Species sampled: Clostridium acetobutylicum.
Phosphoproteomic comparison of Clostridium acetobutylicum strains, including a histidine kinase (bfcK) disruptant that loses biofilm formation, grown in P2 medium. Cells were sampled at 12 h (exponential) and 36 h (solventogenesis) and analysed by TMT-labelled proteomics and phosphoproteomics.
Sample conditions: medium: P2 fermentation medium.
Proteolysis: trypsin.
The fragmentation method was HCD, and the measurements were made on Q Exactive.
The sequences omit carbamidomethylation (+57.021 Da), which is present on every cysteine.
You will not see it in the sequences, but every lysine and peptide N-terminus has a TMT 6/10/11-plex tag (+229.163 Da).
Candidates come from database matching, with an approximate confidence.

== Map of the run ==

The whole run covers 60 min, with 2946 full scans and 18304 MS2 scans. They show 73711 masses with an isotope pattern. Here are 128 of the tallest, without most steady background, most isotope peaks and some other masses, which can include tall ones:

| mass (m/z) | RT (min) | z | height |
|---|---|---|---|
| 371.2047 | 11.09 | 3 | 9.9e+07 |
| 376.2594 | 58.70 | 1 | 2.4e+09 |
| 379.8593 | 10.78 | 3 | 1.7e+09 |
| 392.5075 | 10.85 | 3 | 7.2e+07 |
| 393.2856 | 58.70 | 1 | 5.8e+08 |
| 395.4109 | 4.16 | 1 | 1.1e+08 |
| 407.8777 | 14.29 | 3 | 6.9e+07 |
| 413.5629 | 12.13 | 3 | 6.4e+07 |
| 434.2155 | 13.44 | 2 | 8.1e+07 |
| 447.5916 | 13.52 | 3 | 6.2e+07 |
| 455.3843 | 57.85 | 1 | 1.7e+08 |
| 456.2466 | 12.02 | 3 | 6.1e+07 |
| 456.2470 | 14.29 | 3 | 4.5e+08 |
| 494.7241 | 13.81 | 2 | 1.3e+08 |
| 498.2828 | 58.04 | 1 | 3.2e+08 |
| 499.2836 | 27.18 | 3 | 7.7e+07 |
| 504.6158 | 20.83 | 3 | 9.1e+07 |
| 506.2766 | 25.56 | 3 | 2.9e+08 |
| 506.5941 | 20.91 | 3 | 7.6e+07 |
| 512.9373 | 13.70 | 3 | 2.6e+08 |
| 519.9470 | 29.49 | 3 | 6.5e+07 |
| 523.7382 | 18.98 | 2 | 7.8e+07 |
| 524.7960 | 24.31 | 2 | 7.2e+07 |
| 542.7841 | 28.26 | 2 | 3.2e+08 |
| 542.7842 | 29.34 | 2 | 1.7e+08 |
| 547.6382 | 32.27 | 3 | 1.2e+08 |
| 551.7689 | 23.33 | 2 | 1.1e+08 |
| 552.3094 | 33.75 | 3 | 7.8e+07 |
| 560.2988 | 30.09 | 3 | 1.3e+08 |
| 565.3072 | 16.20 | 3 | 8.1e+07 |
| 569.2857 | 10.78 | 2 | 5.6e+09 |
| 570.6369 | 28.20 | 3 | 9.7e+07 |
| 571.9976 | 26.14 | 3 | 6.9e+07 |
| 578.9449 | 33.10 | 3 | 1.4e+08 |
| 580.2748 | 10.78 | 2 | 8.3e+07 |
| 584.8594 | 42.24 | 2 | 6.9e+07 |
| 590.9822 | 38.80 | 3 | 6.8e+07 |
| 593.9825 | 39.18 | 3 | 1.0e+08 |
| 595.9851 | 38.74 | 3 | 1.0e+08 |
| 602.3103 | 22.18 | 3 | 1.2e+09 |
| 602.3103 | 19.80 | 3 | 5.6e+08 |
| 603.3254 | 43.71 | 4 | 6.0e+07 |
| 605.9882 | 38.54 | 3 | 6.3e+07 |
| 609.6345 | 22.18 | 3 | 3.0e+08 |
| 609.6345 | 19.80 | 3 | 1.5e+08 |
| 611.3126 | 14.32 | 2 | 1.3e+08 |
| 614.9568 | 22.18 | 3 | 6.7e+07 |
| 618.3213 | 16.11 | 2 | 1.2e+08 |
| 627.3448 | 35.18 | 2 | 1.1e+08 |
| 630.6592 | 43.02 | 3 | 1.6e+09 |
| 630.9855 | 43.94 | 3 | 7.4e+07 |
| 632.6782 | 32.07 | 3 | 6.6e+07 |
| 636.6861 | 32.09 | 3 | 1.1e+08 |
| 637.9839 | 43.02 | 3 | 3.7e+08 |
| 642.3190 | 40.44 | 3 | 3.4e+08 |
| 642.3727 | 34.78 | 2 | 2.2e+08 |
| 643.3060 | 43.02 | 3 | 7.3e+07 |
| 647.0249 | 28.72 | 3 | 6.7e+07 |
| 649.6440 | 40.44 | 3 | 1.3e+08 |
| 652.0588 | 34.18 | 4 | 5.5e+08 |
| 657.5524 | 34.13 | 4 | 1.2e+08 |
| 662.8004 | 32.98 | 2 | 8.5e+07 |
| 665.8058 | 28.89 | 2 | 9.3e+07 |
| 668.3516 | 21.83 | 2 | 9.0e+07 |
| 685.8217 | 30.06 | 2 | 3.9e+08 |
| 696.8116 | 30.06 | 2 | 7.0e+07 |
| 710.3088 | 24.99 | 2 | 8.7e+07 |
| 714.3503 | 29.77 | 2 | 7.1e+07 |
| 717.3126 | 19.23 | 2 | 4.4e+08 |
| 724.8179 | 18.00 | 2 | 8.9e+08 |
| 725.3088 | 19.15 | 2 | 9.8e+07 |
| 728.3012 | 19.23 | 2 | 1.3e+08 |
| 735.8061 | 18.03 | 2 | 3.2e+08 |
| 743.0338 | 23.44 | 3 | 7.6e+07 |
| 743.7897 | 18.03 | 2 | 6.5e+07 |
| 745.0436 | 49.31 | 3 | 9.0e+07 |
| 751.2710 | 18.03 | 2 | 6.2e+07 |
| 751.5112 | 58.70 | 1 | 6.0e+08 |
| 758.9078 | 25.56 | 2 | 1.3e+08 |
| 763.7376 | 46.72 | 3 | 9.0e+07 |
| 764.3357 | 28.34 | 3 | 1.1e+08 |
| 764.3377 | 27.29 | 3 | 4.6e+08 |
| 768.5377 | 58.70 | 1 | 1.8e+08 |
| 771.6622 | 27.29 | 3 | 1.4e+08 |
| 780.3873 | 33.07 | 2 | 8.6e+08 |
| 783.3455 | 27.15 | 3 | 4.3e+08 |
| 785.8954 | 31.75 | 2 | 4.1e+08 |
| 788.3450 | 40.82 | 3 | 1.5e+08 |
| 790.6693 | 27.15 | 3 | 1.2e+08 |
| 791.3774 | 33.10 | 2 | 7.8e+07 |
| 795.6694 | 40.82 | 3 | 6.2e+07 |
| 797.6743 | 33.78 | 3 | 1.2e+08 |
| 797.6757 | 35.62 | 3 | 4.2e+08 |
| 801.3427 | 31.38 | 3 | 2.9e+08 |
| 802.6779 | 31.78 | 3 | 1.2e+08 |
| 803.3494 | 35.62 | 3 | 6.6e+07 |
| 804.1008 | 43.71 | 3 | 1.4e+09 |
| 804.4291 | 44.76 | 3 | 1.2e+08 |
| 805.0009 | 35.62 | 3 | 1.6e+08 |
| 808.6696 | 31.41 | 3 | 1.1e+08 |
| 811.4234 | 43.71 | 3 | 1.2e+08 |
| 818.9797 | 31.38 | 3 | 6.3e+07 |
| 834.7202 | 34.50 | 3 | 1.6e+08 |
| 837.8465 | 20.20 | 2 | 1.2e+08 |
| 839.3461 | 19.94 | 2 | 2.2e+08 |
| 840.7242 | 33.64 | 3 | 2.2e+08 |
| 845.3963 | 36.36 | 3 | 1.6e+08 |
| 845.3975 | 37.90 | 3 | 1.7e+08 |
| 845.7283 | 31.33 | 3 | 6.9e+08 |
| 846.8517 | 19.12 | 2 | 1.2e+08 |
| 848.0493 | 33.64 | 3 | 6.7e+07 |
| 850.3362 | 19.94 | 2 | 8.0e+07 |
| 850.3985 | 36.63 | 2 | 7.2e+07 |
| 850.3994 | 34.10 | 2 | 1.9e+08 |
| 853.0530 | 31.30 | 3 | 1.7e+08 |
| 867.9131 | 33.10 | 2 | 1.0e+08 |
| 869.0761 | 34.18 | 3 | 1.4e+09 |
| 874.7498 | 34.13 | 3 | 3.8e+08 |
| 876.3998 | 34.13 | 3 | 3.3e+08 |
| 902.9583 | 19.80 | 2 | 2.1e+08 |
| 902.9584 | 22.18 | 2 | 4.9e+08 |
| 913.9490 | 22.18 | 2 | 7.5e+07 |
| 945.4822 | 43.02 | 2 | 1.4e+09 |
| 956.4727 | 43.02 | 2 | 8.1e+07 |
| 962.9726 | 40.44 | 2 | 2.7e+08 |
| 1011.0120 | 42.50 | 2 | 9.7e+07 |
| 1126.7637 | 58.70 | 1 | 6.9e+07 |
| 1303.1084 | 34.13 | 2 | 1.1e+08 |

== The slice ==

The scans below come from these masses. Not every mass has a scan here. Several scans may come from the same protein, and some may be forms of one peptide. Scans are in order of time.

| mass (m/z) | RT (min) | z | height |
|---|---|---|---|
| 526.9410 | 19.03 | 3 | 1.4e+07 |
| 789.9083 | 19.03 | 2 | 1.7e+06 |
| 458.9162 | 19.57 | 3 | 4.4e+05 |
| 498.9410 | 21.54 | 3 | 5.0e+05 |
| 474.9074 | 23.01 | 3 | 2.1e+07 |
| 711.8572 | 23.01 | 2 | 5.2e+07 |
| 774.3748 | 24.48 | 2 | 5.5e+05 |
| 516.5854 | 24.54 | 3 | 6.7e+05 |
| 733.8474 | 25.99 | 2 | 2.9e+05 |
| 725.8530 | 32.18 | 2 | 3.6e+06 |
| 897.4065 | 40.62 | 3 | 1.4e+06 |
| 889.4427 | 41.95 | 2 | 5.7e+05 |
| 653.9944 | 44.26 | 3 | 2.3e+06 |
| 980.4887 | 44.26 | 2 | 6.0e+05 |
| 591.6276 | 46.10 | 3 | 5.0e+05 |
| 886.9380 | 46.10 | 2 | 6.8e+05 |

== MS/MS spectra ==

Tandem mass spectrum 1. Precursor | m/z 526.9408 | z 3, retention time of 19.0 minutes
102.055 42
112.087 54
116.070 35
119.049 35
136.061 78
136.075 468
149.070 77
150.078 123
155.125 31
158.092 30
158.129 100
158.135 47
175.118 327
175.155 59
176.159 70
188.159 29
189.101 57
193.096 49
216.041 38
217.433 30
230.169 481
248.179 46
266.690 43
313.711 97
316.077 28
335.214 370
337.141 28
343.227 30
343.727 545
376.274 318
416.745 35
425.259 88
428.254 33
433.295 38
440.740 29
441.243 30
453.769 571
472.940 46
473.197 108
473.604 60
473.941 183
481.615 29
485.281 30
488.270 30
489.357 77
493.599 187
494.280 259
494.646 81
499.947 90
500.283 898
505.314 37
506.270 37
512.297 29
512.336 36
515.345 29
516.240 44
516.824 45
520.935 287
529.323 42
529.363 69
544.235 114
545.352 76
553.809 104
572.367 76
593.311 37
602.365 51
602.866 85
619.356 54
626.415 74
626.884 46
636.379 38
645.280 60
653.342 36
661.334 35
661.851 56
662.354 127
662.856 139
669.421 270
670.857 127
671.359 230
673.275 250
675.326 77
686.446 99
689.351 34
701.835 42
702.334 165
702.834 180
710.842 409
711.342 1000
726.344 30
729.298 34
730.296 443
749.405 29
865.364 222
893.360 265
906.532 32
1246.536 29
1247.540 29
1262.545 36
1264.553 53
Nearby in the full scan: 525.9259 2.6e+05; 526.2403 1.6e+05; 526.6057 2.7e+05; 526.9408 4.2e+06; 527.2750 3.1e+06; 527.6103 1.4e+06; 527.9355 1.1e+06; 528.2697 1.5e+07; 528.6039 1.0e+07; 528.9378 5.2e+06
Explained peaks:
175.118 y1 +R
266.690 y2++ +K
686.446 y4 +PG
343.727 y4++
425.259 y5++ +Y
906.532 y6 +G
453.769 y6++
553.809 y8++ +AE
473.197 b1 +Y[Phospho]
544.235 b2 +A
673.275 b3 +E
730.296 b4 +G
893.360 b5 +Y
158.092 y1-NH3
515.345 y2-NH3
572.367 y3-NH3
669.421 y4-NH3
335.214 y4-NH3++
416.745 y5-NH3++
516.240 a2
645.280 a3
865.364 a5
494.280 p-H3PO4+++
520.935 p-H2O+++
512.336 PGK internal
102.055 imm E
112.087 imm R-NH3
136.075 imm Y
216.041 imm Y(ph)
230.169 intact tag
Call: Y[Phospho]AEGYPGKR
Estimated confidence: 99%

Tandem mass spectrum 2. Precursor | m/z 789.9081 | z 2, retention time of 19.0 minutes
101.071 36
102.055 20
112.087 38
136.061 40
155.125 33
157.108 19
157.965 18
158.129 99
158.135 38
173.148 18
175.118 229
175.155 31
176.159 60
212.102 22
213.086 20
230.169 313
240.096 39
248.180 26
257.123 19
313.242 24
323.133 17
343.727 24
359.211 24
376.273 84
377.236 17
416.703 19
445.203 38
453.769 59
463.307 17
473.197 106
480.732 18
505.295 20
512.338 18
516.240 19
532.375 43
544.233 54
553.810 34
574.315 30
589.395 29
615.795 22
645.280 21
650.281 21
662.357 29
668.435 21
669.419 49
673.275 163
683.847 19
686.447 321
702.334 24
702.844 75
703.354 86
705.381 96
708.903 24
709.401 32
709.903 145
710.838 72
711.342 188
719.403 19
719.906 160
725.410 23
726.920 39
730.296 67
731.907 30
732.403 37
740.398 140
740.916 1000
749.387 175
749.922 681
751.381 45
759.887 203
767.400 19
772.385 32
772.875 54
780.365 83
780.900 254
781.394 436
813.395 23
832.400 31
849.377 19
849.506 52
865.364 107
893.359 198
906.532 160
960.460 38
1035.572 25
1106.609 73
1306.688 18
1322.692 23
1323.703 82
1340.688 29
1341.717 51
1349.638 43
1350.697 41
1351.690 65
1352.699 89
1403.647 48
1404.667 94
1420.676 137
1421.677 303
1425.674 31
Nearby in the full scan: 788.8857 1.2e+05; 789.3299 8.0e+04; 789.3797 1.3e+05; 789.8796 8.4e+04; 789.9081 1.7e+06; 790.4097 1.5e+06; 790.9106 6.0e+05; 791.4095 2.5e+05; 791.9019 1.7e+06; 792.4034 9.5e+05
Same neutral mass as scan 1, at another charge and at about the same time. Shared peaks include scan 1's b4, b5, y1, y4, y4++, y6, y6++ and y8++.
Explained peaks:
175.118 y1 +R
532.375 y2 +K
589.395 y3 +G
686.447 y4 +P
343.727 y4++
849.506 y5 +Y
906.532 y6 +G
453.769 y6++
1035.572 y7 +E
1106.609 y8 +A
553.810 y8++
473.197 b1 +Y[Phospho]
544.233 b2 +A
673.275 b3 +E
730.296 b4 +G
893.359 b5 +Y
702.844 b8++ +PGK
157.108 y1-H2O
668.435 y4-H2O
669.419 y4-NH3
445.203 a1
516.240 a2
645.280 a3
865.364 a5
740.916 p-H3PO4++
780.900 p-H2O++
781.394 p-NH3++
512.338 PGK internal
102.055 imm E
112.087 imm R-NH3
230.169 intact tag
Call: Y[Phospho]AEGYPGKR
Estimated confidence: 99%

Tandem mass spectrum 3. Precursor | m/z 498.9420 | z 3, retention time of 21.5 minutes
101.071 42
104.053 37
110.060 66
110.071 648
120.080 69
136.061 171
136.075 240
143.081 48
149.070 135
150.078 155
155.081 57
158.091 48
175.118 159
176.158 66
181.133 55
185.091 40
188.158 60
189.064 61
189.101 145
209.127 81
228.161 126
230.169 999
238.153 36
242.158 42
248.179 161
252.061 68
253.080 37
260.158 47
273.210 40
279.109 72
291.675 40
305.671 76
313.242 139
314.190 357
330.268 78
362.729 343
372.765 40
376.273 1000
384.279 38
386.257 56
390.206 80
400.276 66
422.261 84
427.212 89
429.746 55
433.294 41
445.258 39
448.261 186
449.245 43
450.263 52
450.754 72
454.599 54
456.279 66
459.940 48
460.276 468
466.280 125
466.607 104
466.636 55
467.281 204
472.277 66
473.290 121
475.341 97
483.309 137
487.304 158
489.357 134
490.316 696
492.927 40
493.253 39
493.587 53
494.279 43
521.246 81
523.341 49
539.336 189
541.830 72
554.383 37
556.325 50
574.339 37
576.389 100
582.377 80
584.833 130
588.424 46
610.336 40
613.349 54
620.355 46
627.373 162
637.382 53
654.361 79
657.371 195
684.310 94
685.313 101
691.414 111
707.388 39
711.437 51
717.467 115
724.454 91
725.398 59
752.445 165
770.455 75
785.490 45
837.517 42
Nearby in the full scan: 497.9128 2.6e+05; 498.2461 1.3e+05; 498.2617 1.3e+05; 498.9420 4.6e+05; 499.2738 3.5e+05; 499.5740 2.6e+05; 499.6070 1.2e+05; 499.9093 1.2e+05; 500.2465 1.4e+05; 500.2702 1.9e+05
Explained peaks:
376.273 y1 +K
490.316 y2 +N
627.373 y3 +H
314.190 y3++
400.276 b2 +GL
487.304 b3 +S
574.339 b4 +S
473.290 y2-NH3
556.325 b4-H2O
657.371 b5-H3PO4
770.455 b6-H3PO4
466.280 p-H3PO4+++
110.071 imm H
230.169 intact tag
Call: GLSST[Phospho]IHNK
Estimated confidence: 65%
Lower-ranked matches: GLSS[Phospho]TIHNK (prob. 25%)
Localization is not certain.

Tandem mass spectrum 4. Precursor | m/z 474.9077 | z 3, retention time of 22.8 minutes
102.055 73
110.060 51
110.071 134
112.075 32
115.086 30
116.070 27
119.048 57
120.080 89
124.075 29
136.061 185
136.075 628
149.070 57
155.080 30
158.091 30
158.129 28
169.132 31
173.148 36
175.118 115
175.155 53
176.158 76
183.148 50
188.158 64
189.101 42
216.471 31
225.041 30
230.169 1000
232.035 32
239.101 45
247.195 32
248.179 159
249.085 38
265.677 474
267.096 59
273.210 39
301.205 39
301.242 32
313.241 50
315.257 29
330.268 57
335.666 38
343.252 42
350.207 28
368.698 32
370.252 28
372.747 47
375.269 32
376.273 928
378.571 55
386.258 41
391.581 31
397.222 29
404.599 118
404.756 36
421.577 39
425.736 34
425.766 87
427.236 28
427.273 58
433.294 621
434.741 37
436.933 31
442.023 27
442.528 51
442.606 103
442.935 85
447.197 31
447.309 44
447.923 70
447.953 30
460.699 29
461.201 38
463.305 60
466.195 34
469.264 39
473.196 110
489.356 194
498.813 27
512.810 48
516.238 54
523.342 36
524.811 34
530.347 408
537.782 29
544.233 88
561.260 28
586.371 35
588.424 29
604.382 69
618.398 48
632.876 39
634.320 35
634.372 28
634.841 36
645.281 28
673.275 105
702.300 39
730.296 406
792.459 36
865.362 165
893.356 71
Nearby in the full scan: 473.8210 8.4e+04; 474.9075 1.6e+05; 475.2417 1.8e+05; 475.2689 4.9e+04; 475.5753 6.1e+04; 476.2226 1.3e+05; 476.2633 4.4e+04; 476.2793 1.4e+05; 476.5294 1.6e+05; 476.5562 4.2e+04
Relative to scan 1, this peptide measures about 156.10 Da lighter. Recurring here: scan 1's b1, b2, b3, b4 and b5. Moved by the same mass, divided by the ion's charge: scan 1's y4 to 530.347 (y3 here), y4++ to 265.677 (y3++ here).
Explained peaks:
376.273 y1 +K
433.294 y2 +G
530.347 y3 +P
265.677 y3++
473.196 b1 +Y[Phospho]
544.233 b2 +A
673.275 b3 +E
730.296 b4 +G
893.356 b5 +Y
516.238 a2
645.281 a3
702.300 a4
865.362 a5
155.080 PG internal
102.055 imm E
136.075 imm Y
230.169 intact tag
Call: Y[Phospho]AEGYPGK
Estimated confidence: 99%

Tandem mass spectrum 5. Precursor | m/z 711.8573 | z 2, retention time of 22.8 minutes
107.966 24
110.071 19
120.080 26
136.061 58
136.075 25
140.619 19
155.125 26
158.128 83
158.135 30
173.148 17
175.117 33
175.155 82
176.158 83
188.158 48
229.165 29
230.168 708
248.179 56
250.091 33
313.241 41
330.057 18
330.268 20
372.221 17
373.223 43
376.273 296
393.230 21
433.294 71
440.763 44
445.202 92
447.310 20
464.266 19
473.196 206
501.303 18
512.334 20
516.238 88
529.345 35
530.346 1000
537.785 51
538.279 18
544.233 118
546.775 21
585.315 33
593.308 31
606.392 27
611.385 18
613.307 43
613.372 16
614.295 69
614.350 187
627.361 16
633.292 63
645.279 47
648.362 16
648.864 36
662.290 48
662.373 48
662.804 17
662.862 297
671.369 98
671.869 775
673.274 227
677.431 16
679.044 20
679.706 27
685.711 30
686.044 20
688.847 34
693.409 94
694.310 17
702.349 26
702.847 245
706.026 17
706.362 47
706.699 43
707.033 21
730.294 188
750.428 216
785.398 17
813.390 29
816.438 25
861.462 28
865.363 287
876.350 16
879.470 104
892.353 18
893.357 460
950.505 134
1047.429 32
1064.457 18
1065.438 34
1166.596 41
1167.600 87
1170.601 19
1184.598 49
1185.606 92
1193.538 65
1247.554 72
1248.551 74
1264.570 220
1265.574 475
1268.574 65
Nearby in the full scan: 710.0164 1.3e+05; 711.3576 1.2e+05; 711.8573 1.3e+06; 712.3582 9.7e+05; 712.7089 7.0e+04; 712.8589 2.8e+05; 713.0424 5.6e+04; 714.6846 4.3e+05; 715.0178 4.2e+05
Same neutral mass as scan 4, at another charge and at about the same time. Shared peaks include scan 4's b1, b2, b3, b4, b5, y1, y2 and y3.
Explained peaks:
376.273 y1 +K
433.294 y2 +G
530.346 y3 +P
693.409 y4 +Y
750.428 y5 +G
879.470 y6 +E
950.505 y7 +A
473.196 b1 +Y[Phospho]
544.233 b2 +A
673.274 b3 +E
730.294 b4 +G
893.357 b5 +Y
1047.429 b7 +PG
512.334 y3-H2O
861.462 y6-H2O
445.202 a1
516.238 a2
645.279 a3
865.363 a5
662.862 p-H3PO4++
702.847 p-H2O++
136.075 imm Y
230.168 intact tag
Call: Y[Phospho]AEGYPGK
Estimated confidence: 99%

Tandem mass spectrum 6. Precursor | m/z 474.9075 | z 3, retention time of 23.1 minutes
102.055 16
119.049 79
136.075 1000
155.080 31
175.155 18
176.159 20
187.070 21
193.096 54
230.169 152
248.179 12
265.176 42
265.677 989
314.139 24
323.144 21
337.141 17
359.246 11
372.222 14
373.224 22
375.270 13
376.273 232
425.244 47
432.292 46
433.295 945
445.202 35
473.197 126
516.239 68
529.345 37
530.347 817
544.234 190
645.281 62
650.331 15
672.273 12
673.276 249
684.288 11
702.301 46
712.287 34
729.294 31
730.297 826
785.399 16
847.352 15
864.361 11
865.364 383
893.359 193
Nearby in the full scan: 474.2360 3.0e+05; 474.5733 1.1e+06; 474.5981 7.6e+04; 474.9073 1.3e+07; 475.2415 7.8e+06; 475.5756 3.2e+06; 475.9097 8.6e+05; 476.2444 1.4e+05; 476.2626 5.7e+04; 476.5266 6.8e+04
The same precursor as scan 4 and at about the same time. Shared peaks include that scan's b2, b3, b4, b5, y1, y2, y3 and y3++.
Explained peaks:
376.273 y1 +K
433.295 y2 +G
530.347 y3 +P
265.677 y3++
473.197 b1 +Y[Phospho]
544.234 b2 +A
673.276 b3 +E
730.297 b4 +G
893.359 b5 +Y
359.246 y1-NH3
712.287 b4-H2O
445.202 a1
516.239 a2
645.281 a3
702.301 a4
865.364 a5
155.080 PG internal
187.070 EG internal
102.055 imm E
136.075 imm Y
230.169 intact tag
Call: Y[Phospho]AEGYPGK
Estimated confidence: 99%

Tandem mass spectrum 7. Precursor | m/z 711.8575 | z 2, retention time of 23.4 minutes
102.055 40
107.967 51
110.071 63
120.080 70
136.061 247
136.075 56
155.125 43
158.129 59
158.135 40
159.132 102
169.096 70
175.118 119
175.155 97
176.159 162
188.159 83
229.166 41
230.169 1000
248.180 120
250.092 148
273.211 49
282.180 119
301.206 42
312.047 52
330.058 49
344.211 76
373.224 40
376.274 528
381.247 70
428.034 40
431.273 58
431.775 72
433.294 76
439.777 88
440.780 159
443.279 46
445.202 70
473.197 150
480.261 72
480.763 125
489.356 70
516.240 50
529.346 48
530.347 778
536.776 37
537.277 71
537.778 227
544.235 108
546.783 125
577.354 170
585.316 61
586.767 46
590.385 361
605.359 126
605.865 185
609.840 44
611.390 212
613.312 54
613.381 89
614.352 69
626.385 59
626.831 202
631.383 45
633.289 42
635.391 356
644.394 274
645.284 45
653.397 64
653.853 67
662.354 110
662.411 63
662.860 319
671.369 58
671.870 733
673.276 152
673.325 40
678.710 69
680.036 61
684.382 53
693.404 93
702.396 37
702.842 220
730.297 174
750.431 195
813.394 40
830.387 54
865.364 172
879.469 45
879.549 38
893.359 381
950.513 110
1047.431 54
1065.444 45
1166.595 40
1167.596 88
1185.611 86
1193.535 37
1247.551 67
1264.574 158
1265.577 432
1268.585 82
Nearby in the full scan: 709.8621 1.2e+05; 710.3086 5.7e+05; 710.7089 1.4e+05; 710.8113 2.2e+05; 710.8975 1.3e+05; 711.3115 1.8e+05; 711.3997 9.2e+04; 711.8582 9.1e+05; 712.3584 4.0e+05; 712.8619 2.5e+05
The same neutral mass as scan 6, in a different charge state and at about the same time. Shared peaks include scan 6's b1, b2, b3, b4, b5, y1, y2 and y3.
Explained peaks:
376.274 y1 +K
433.294 y2 +G
530.347 y3 +P
693.404 y4 +Y
750.431 y5 +G
879.469 y6 +E
950.513 y7 +A
473.197 b1 +Y[Phospho]
544.235 b2 +A
673.276 b3 +E
730.297 b4 +G
893.359 b5 +Y
1047.431 b7 +PG
445.202 a1
516.240 a2
645.284 a3
865.364 a5
662.860 p-H3PO4++
702.842 p-H2O++
102.055 imm E
136.075 imm Y
230.169 intact tag
Call: Y[Phospho]AEGYPGK
Estimated confidence: 99%

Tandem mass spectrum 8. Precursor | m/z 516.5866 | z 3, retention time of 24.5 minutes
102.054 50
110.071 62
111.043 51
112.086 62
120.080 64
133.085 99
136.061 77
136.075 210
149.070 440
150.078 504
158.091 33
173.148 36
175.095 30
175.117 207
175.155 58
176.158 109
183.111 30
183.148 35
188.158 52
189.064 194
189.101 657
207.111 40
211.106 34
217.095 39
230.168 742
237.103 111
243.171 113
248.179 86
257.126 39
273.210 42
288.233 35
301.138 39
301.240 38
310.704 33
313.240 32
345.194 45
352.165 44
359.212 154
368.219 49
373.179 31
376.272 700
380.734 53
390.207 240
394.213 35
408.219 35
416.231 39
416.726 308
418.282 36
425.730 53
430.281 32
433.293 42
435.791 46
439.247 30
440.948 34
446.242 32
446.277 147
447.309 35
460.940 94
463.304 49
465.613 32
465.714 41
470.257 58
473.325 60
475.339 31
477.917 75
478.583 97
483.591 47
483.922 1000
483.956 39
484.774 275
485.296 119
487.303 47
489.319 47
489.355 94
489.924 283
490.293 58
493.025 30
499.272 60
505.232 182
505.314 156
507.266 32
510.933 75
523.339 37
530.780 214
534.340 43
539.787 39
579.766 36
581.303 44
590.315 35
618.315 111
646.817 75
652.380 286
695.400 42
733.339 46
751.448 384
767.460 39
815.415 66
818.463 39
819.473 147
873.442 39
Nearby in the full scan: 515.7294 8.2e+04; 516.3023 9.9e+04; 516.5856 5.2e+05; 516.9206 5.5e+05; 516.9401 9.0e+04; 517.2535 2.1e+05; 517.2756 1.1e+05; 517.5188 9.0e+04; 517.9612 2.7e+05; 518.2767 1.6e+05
Explained peaks:
175.117 y1 +R
390.207 y3 +TN
505.232 y4 +D
618.315 y5 +I
733.339 y6 +D
243.171 b2++ +VR
465.714 b5++ +YS[Phospho]D
579.766 b7++ +ID
158.091 y1-NH3
373.179 y3-NH3
359.212 b4-H3PO4++
416.726 b5-H3PO4++
530.780 b7-H3PO4++
581.303 b8-H3PO4++
301.240 a1
483.922 p-H3PO4+++
112.086 imm R-NH3
136.075 imm Y
230.168 intact tag
Call: VRYS[Phospho]DIDTNR
Estimated confidence: 99%

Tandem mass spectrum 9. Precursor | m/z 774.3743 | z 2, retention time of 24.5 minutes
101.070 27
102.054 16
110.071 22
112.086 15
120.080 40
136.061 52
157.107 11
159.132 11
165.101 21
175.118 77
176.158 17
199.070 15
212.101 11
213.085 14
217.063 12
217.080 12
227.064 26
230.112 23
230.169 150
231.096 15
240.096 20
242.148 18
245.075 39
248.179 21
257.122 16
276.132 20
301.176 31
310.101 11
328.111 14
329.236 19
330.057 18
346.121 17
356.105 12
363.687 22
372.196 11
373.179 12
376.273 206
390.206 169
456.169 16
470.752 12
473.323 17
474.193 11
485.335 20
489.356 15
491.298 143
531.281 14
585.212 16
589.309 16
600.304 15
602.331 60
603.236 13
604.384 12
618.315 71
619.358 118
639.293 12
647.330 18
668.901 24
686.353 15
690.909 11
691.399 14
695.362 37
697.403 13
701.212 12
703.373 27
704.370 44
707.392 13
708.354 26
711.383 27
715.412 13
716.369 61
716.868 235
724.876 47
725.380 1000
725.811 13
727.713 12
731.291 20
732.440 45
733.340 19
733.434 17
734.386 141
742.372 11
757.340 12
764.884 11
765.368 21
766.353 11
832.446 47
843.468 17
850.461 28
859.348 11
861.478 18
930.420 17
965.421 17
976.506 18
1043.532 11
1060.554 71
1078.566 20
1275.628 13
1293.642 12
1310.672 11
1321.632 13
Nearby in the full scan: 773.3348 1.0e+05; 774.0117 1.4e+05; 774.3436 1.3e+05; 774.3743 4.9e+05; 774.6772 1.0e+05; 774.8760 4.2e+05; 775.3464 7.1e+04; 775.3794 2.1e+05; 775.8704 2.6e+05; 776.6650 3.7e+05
The same neutral mass as scan 8, at another charge and at about the same time. Recurring here: that scan's y1, y3, y5 and y6.
Explained peaks:
175.118 y1 +R
390.206 y3 +TN
618.315 y5 +ID
733.340 y6 +D
329.236 b1 +V
485.335 b2 +R
930.420 b5 +YS[Phospho]D
157.107 y1-H2O
372.196 y3-H2O
373.179 y3-NH3
600.304 y5-H2O
965.421 y8-H3PO4
832.446 b5-H3PO4
1060.554 b7-H3PO4
725.380 p-H3PO4++
765.368 p-H2O++
112.086 imm R-NH3
230.169 intact tag
Call: VRYS[Phospho]DIDTNR
Estimated confidence: 99%

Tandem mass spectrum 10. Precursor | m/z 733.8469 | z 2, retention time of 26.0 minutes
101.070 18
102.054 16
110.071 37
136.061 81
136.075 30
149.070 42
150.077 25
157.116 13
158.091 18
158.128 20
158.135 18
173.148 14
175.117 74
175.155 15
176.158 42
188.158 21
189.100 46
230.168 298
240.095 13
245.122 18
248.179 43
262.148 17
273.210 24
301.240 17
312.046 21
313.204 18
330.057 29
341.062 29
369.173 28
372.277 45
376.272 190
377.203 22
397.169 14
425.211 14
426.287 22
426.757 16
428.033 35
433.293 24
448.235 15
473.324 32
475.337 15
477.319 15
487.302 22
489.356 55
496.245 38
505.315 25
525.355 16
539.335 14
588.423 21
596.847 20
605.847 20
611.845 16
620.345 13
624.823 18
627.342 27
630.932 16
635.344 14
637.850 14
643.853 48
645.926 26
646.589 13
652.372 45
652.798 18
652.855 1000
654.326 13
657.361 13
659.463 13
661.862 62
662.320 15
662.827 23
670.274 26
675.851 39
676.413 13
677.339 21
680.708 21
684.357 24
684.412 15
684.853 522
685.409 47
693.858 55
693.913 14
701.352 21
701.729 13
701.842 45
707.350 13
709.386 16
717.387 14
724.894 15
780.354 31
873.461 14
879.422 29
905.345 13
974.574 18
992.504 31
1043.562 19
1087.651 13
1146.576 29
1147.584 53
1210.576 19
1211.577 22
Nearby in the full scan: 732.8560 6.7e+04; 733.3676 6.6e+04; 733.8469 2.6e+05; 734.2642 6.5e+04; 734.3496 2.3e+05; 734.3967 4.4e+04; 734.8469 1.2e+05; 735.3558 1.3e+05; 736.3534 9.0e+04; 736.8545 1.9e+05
Explained peaks:
175.117 y1 +R
262.148 y2 +S
425.211 y3 +Y
496.245 y4 +A
377.203 b1 +M[Oxidation]
158.091 y1-NH3
245.122 y2-NH3
780.354 y8-H3PO4
879.422 y9-H3PO4
992.504 y10-H3PO4
426.287 b2-CH4SO
525.355 b3-CH4SO
873.461 b7-H3PO4
684.853 p-H3PO4++
701.842 p-CH4SO++
136.075 imm Y
230.168 intact tag
Call: M[Oxidation]IVS[Phospho]GASAYSR
Estimated confidence: 80%
Lower-ranked matches: M[Oxidation]IVSGAS[Phospho]AYSR (prob. 20%)
Localization is not certain.

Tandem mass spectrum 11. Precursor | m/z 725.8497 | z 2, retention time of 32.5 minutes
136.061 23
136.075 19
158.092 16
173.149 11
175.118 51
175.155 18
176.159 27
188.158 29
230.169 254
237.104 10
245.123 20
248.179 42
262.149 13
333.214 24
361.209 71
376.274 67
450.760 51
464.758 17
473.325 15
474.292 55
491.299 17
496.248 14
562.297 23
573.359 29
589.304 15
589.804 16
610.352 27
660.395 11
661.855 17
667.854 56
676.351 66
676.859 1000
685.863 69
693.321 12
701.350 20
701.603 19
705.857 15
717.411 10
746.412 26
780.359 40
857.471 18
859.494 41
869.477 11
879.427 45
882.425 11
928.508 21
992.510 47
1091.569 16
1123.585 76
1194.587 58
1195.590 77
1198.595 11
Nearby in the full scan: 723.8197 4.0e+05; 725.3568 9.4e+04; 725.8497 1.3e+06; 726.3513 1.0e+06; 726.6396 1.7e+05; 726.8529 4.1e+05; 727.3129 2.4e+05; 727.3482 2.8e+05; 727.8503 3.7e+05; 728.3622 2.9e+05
Explained peaks:
175.118 y1 +R
262.149 y2 +S
496.248 y4 +AY
361.209 b1 +M
474.292 b2 +I
573.359 b3 +V
660.395 b4 +S
717.411 b5 +G
158.092 y1-NH3
245.123 y2-NH3
693.321 y7-H3PO4
780.359 y8-H3PO4
879.427 y9-H3PO4
992.510 y10-H3PO4
857.471 b7-H3PO4
928.508 b8-H3PO4
1091.569 b9-H3PO4
333.214 a1
676.859 p-H3PO4++
136.075 imm Y
230.169 intact tag
Call: MIVSGAS[Phospho]AYSR
Estimated confidence: 99%

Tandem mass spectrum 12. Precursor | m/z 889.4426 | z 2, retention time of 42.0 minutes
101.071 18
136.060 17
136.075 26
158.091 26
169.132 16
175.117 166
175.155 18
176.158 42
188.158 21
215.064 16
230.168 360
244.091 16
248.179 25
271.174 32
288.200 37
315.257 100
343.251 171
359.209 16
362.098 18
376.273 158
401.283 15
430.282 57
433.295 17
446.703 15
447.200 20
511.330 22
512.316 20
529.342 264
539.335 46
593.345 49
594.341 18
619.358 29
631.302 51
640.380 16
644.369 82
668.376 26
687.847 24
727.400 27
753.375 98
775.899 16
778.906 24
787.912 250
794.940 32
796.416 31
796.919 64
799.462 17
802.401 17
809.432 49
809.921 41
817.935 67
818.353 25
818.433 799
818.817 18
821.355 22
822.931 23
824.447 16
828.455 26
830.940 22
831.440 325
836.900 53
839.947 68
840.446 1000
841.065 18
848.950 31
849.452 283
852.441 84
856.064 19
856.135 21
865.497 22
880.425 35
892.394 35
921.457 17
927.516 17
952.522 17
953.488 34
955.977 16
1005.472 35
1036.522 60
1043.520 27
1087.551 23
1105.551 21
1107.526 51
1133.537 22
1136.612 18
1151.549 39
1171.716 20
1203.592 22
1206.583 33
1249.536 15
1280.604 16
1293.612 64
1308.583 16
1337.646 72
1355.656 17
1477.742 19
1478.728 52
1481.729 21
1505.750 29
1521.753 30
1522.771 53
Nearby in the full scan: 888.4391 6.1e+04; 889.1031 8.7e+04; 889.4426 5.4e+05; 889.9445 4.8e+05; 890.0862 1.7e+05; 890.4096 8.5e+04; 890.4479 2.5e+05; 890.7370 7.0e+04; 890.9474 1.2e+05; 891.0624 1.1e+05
Explained peaks:
175.117 y1 +R
288.200 y2 +L
401.283 y3 +I
529.342 y4 +Q
644.369 y5 +D
343.251 b1 +I
430.282 b2 +S
593.345 b3 +Y
753.375 b4 +C
852.441 b5 +V
953.488 b6 +T
1249.536 b8 +T[Phospho]D
158.091 y1-NH3
271.174 y2-NH3
511.330 y4-H2O
512.316 y4-NH3
727.400 y6-H3PO4
828.455 y7-H3PO4
927.516 y8-H3PO4
1087.551 y9-H3PO4
1337.646 y11-H3PO4
1036.522 b7-H3PO4
1151.549 b8-H3PO4
315.257 a1
824.447 a5
840.446 p-H3PO4++
880.425 p-H2O++
101.071 imm Q
136.075 imm Y
230.168 intact tag
Call: ISYCVTT[Phospho]DQILR
Estimated confidence: 98%

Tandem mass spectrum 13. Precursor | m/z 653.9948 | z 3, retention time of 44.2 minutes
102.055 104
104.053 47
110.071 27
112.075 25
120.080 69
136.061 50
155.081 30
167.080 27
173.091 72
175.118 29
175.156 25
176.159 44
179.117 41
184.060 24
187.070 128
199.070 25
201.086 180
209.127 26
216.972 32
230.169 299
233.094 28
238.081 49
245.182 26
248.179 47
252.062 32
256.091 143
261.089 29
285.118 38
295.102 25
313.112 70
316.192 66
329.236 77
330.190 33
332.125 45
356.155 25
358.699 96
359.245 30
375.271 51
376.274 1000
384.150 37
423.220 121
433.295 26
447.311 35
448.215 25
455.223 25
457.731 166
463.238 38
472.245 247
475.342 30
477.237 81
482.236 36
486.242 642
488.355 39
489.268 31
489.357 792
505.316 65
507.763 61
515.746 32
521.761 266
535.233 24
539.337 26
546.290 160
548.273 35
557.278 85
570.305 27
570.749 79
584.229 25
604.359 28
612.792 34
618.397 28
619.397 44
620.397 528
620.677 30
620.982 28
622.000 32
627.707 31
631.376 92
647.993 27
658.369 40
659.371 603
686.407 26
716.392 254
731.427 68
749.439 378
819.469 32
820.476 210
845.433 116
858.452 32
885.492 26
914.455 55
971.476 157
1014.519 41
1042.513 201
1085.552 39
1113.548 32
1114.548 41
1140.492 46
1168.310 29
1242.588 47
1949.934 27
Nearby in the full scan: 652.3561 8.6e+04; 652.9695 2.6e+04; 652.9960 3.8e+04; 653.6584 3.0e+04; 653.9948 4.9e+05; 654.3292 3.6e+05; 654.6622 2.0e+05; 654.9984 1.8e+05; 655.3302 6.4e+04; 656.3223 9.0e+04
Explained peaks:
376.274 y1 +K
489.357 y2 +L
245.182 y2++
620.397 y3 +M
749.439 y4 +E
820.476 y5 +A
329.236 b1 +V
489.268 b2 +C
546.290 b3 +G
659.371 b4 +I
716.392 b5 +G
845.433 b6 +E
1140.492 b9 +S[Phospho]GA
359.245 y1-NH3
731.427 y4-H2O
914.455 b7-H3PO4
971.476 b8-H3PO4
1042.513 b9-H3PO4
1113.548 b10-H3PO4
1242.588 b11-H3PO4
631.376 a4
647.993 p-H2O+++
173.091 AE-CO internal
187.070 GE internal
201.086 AE internal
233.094 EM-CO internal
261.089 EM internal
332.125 AEM internal
102.055 imm E
104.053 imm M
230.169 intact tag
1114.548 b10-H3PO4 13C
Call: VCGIGES[Phospho]GAAEMLK
Estimated confidence: 99%

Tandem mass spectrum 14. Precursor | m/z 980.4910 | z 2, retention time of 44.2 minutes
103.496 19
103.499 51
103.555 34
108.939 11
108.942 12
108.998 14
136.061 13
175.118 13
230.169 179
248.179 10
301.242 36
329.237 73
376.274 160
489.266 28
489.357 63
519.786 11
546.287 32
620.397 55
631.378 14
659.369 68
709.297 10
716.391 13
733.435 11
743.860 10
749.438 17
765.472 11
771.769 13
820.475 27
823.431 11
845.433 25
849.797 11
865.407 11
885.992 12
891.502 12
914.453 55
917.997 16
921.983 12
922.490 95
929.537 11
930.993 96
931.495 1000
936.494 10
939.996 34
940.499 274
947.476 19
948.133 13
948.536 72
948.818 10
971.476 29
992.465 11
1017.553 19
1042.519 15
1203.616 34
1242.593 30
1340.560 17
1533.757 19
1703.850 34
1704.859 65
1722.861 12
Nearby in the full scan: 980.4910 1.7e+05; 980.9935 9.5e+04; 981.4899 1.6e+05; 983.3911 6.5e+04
Same neutral mass as scan 13, at another charge and at about the same time. Shared peaks include scan 13's b4, b5, b6, y1, y2, y3, y4 and y5.
Explained peaks:
376.274 y1 +K
489.357 y2 +L
620.397 y3 +M
749.438 y4 +E
820.475 y5 +A
948.536 y7 +GA
329.237 b1 +V
489.266 b2 +C
546.287 b3 +G
659.369 b4 +I
716.391 b5 +G
845.433 b6 +E
1340.560 b11
1017.553 y8-H3PO4
1203.616 y10-H3PO4
1533.757 y13-H3PO4
914.453 b7-H3PO4
1042.519 b9-H3PO4
1242.593 b11-H3PO4
301.242 a1
631.378 a4
931.495 p-H3PO4++
971.476 p-H2O++
230.169 intact tag
Call: VCGIGES[Phospho]GAAEMLK
Estimated confidence: 99%

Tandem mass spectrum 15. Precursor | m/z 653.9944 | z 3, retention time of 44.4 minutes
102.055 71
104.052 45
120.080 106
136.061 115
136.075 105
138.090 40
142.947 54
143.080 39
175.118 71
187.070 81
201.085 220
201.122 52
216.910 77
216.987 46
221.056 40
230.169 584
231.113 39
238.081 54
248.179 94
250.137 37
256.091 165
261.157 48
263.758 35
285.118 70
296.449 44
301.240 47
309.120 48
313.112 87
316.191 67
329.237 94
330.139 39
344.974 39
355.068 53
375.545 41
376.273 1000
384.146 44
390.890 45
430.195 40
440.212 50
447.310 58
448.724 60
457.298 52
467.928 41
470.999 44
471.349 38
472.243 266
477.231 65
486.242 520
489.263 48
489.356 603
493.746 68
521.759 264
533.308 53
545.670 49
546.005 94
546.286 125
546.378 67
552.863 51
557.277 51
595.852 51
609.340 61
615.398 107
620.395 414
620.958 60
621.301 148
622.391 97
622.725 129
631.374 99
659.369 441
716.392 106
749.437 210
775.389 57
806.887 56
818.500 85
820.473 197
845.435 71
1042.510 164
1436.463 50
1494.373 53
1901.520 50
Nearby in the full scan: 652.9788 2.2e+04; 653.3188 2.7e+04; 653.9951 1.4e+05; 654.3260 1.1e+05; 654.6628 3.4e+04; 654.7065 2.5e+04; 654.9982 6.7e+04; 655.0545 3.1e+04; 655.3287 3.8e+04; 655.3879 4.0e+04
Same precursor as scan 13 and at about the same time. The peaks in common include that scan's b4, b5, b6, y1, y2, y3, y4 and y5.
Explained peaks:
376.273 y1 +K
489.356 y2 +L
620.395 y3 +M
749.437 y4 +E
820.473 y5 +A
329.237 b1 +V
489.263 b2 +C
546.286 b3 +G
659.369 b4 +I
716.392 b5 +G
845.435 b6 +E
471.349 y2-H2O
1042.510 b9-H3PO4
301.240 a1
631.374 a4
102.055 imm E
104.052 imm M
230.169 intact tag
Call: VCGIGES[Phospho]GAAEMLK
Estimated confidence: 99%

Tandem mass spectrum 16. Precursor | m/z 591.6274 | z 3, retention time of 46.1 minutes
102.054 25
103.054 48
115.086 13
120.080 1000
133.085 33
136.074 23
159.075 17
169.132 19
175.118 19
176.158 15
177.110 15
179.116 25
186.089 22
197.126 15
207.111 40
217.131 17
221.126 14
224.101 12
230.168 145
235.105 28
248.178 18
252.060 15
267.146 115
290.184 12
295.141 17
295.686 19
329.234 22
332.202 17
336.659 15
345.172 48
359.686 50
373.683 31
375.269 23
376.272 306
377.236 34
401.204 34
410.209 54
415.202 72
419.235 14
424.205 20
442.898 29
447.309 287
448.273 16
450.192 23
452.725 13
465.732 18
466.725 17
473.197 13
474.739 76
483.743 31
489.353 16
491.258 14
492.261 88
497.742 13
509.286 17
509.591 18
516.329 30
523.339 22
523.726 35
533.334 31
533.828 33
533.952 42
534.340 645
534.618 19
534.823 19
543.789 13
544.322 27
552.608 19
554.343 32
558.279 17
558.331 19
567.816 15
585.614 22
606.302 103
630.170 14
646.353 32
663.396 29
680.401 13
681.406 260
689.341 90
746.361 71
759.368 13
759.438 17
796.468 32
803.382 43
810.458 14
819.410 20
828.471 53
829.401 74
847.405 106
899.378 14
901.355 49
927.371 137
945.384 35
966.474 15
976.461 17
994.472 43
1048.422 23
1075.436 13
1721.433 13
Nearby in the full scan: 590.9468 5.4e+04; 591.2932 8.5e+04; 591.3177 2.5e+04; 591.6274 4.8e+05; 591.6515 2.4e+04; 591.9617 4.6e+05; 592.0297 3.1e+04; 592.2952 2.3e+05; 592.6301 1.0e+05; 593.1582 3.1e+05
Explained peaks:
376.272 y1 +K
447.309 y2 +A
534.340 y3 +S
681.406 y4 +F
828.471 y5 +F
377.236 b1 +F
492.261 b2 +D
606.302 b3 +N
945.384 b6 +T[Phospho]GT
516.329 y3-H2O
663.396 y4-H2O
332.202 y4-H2O++
810.458 y5-H2O
689.341 b4-H3PO4
746.361 b5-H3PO4
847.405 b6-H3PO4
927.371 b6-H2O
994.472 b7-H3PO4
585.614 p-H2O+++
159.075 GT internal
207.111 FS-CO internal
235.105 FS internal
267.146 FF-CO internal
295.141 FF internal
120.080 imm F
230.168 intact tag
Call: FDNT[Phospho]GTFFSAK
Estimated confidence: 99%

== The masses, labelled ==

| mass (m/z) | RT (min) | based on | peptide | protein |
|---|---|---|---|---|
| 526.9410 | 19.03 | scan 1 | Y[Phospho]AEGYPGKR | glyA |
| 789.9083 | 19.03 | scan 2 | Y[Phospho]AEGYPGKR | glyA |
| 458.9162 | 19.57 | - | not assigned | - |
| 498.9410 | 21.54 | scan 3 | GLSST[Phospho]IHNK (site uncertain) | 3-oxoacyl-[acyl-carrier-protein] synthase III (Q97KV2) |
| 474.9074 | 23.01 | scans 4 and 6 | Y[Phospho]AEGYPGK | glyA |
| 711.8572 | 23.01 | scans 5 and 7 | Y[Phospho]AEGYPGK | glyA |
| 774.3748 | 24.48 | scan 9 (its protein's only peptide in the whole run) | VRYS[Phospho]DIDTNR | Acyl-ACP thioesterase (Q97D89) (rests on one peptide) |
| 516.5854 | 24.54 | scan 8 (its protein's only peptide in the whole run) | VRYS[Phospho]DIDTNR | Acyl-ACP thioesterase (Q97D89) (rests on one peptide) |
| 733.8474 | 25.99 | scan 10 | M[Oxidation]IVS[Phospho]GASAYSR (site uncertain) | glyA |
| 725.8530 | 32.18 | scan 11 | MIVSGAS[Phospho]AYSR | glyA |
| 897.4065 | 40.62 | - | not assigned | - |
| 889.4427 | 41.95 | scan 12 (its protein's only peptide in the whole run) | ISYCVTT[Phospho]DQILR | Aminotransferase (Q97FA8) (rests on one peptide) |
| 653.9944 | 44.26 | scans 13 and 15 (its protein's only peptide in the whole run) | VCGIGES[Phospho]GAAEMLK | cinA (rests on one peptide) |
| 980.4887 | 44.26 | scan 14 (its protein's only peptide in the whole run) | VCGIGES[Phospho]GAAEMLK | cinA (rests on one peptide) |
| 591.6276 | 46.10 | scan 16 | FDNT[Phospho]GTFFSAK | 3-oxoacyl-[acyl-carrier-protein] synthase III (Q97KV2) |
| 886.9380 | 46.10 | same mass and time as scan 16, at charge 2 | FDNT[Phospho]GTFFSAK | 3-oxoacyl-[acyl-carrier-protein] synthase III (Q97KV2) |

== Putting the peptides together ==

- Scans 1, 2, 4, 5, 6, 7, 10 and 11: 3 peptides of Serine hydroxymethyltransferase (glyA, Q97GV1). These scans cover residues 53-61 and 168-178 of its 411 residues.
- Scans 3 and 16: 2 peptides of 3-oxoacyl-[acyl-carrier-protein] synthase III (CA_C0814, Q97KV2). These scans cover residues 206-214 and 228-238 of its 334 residues.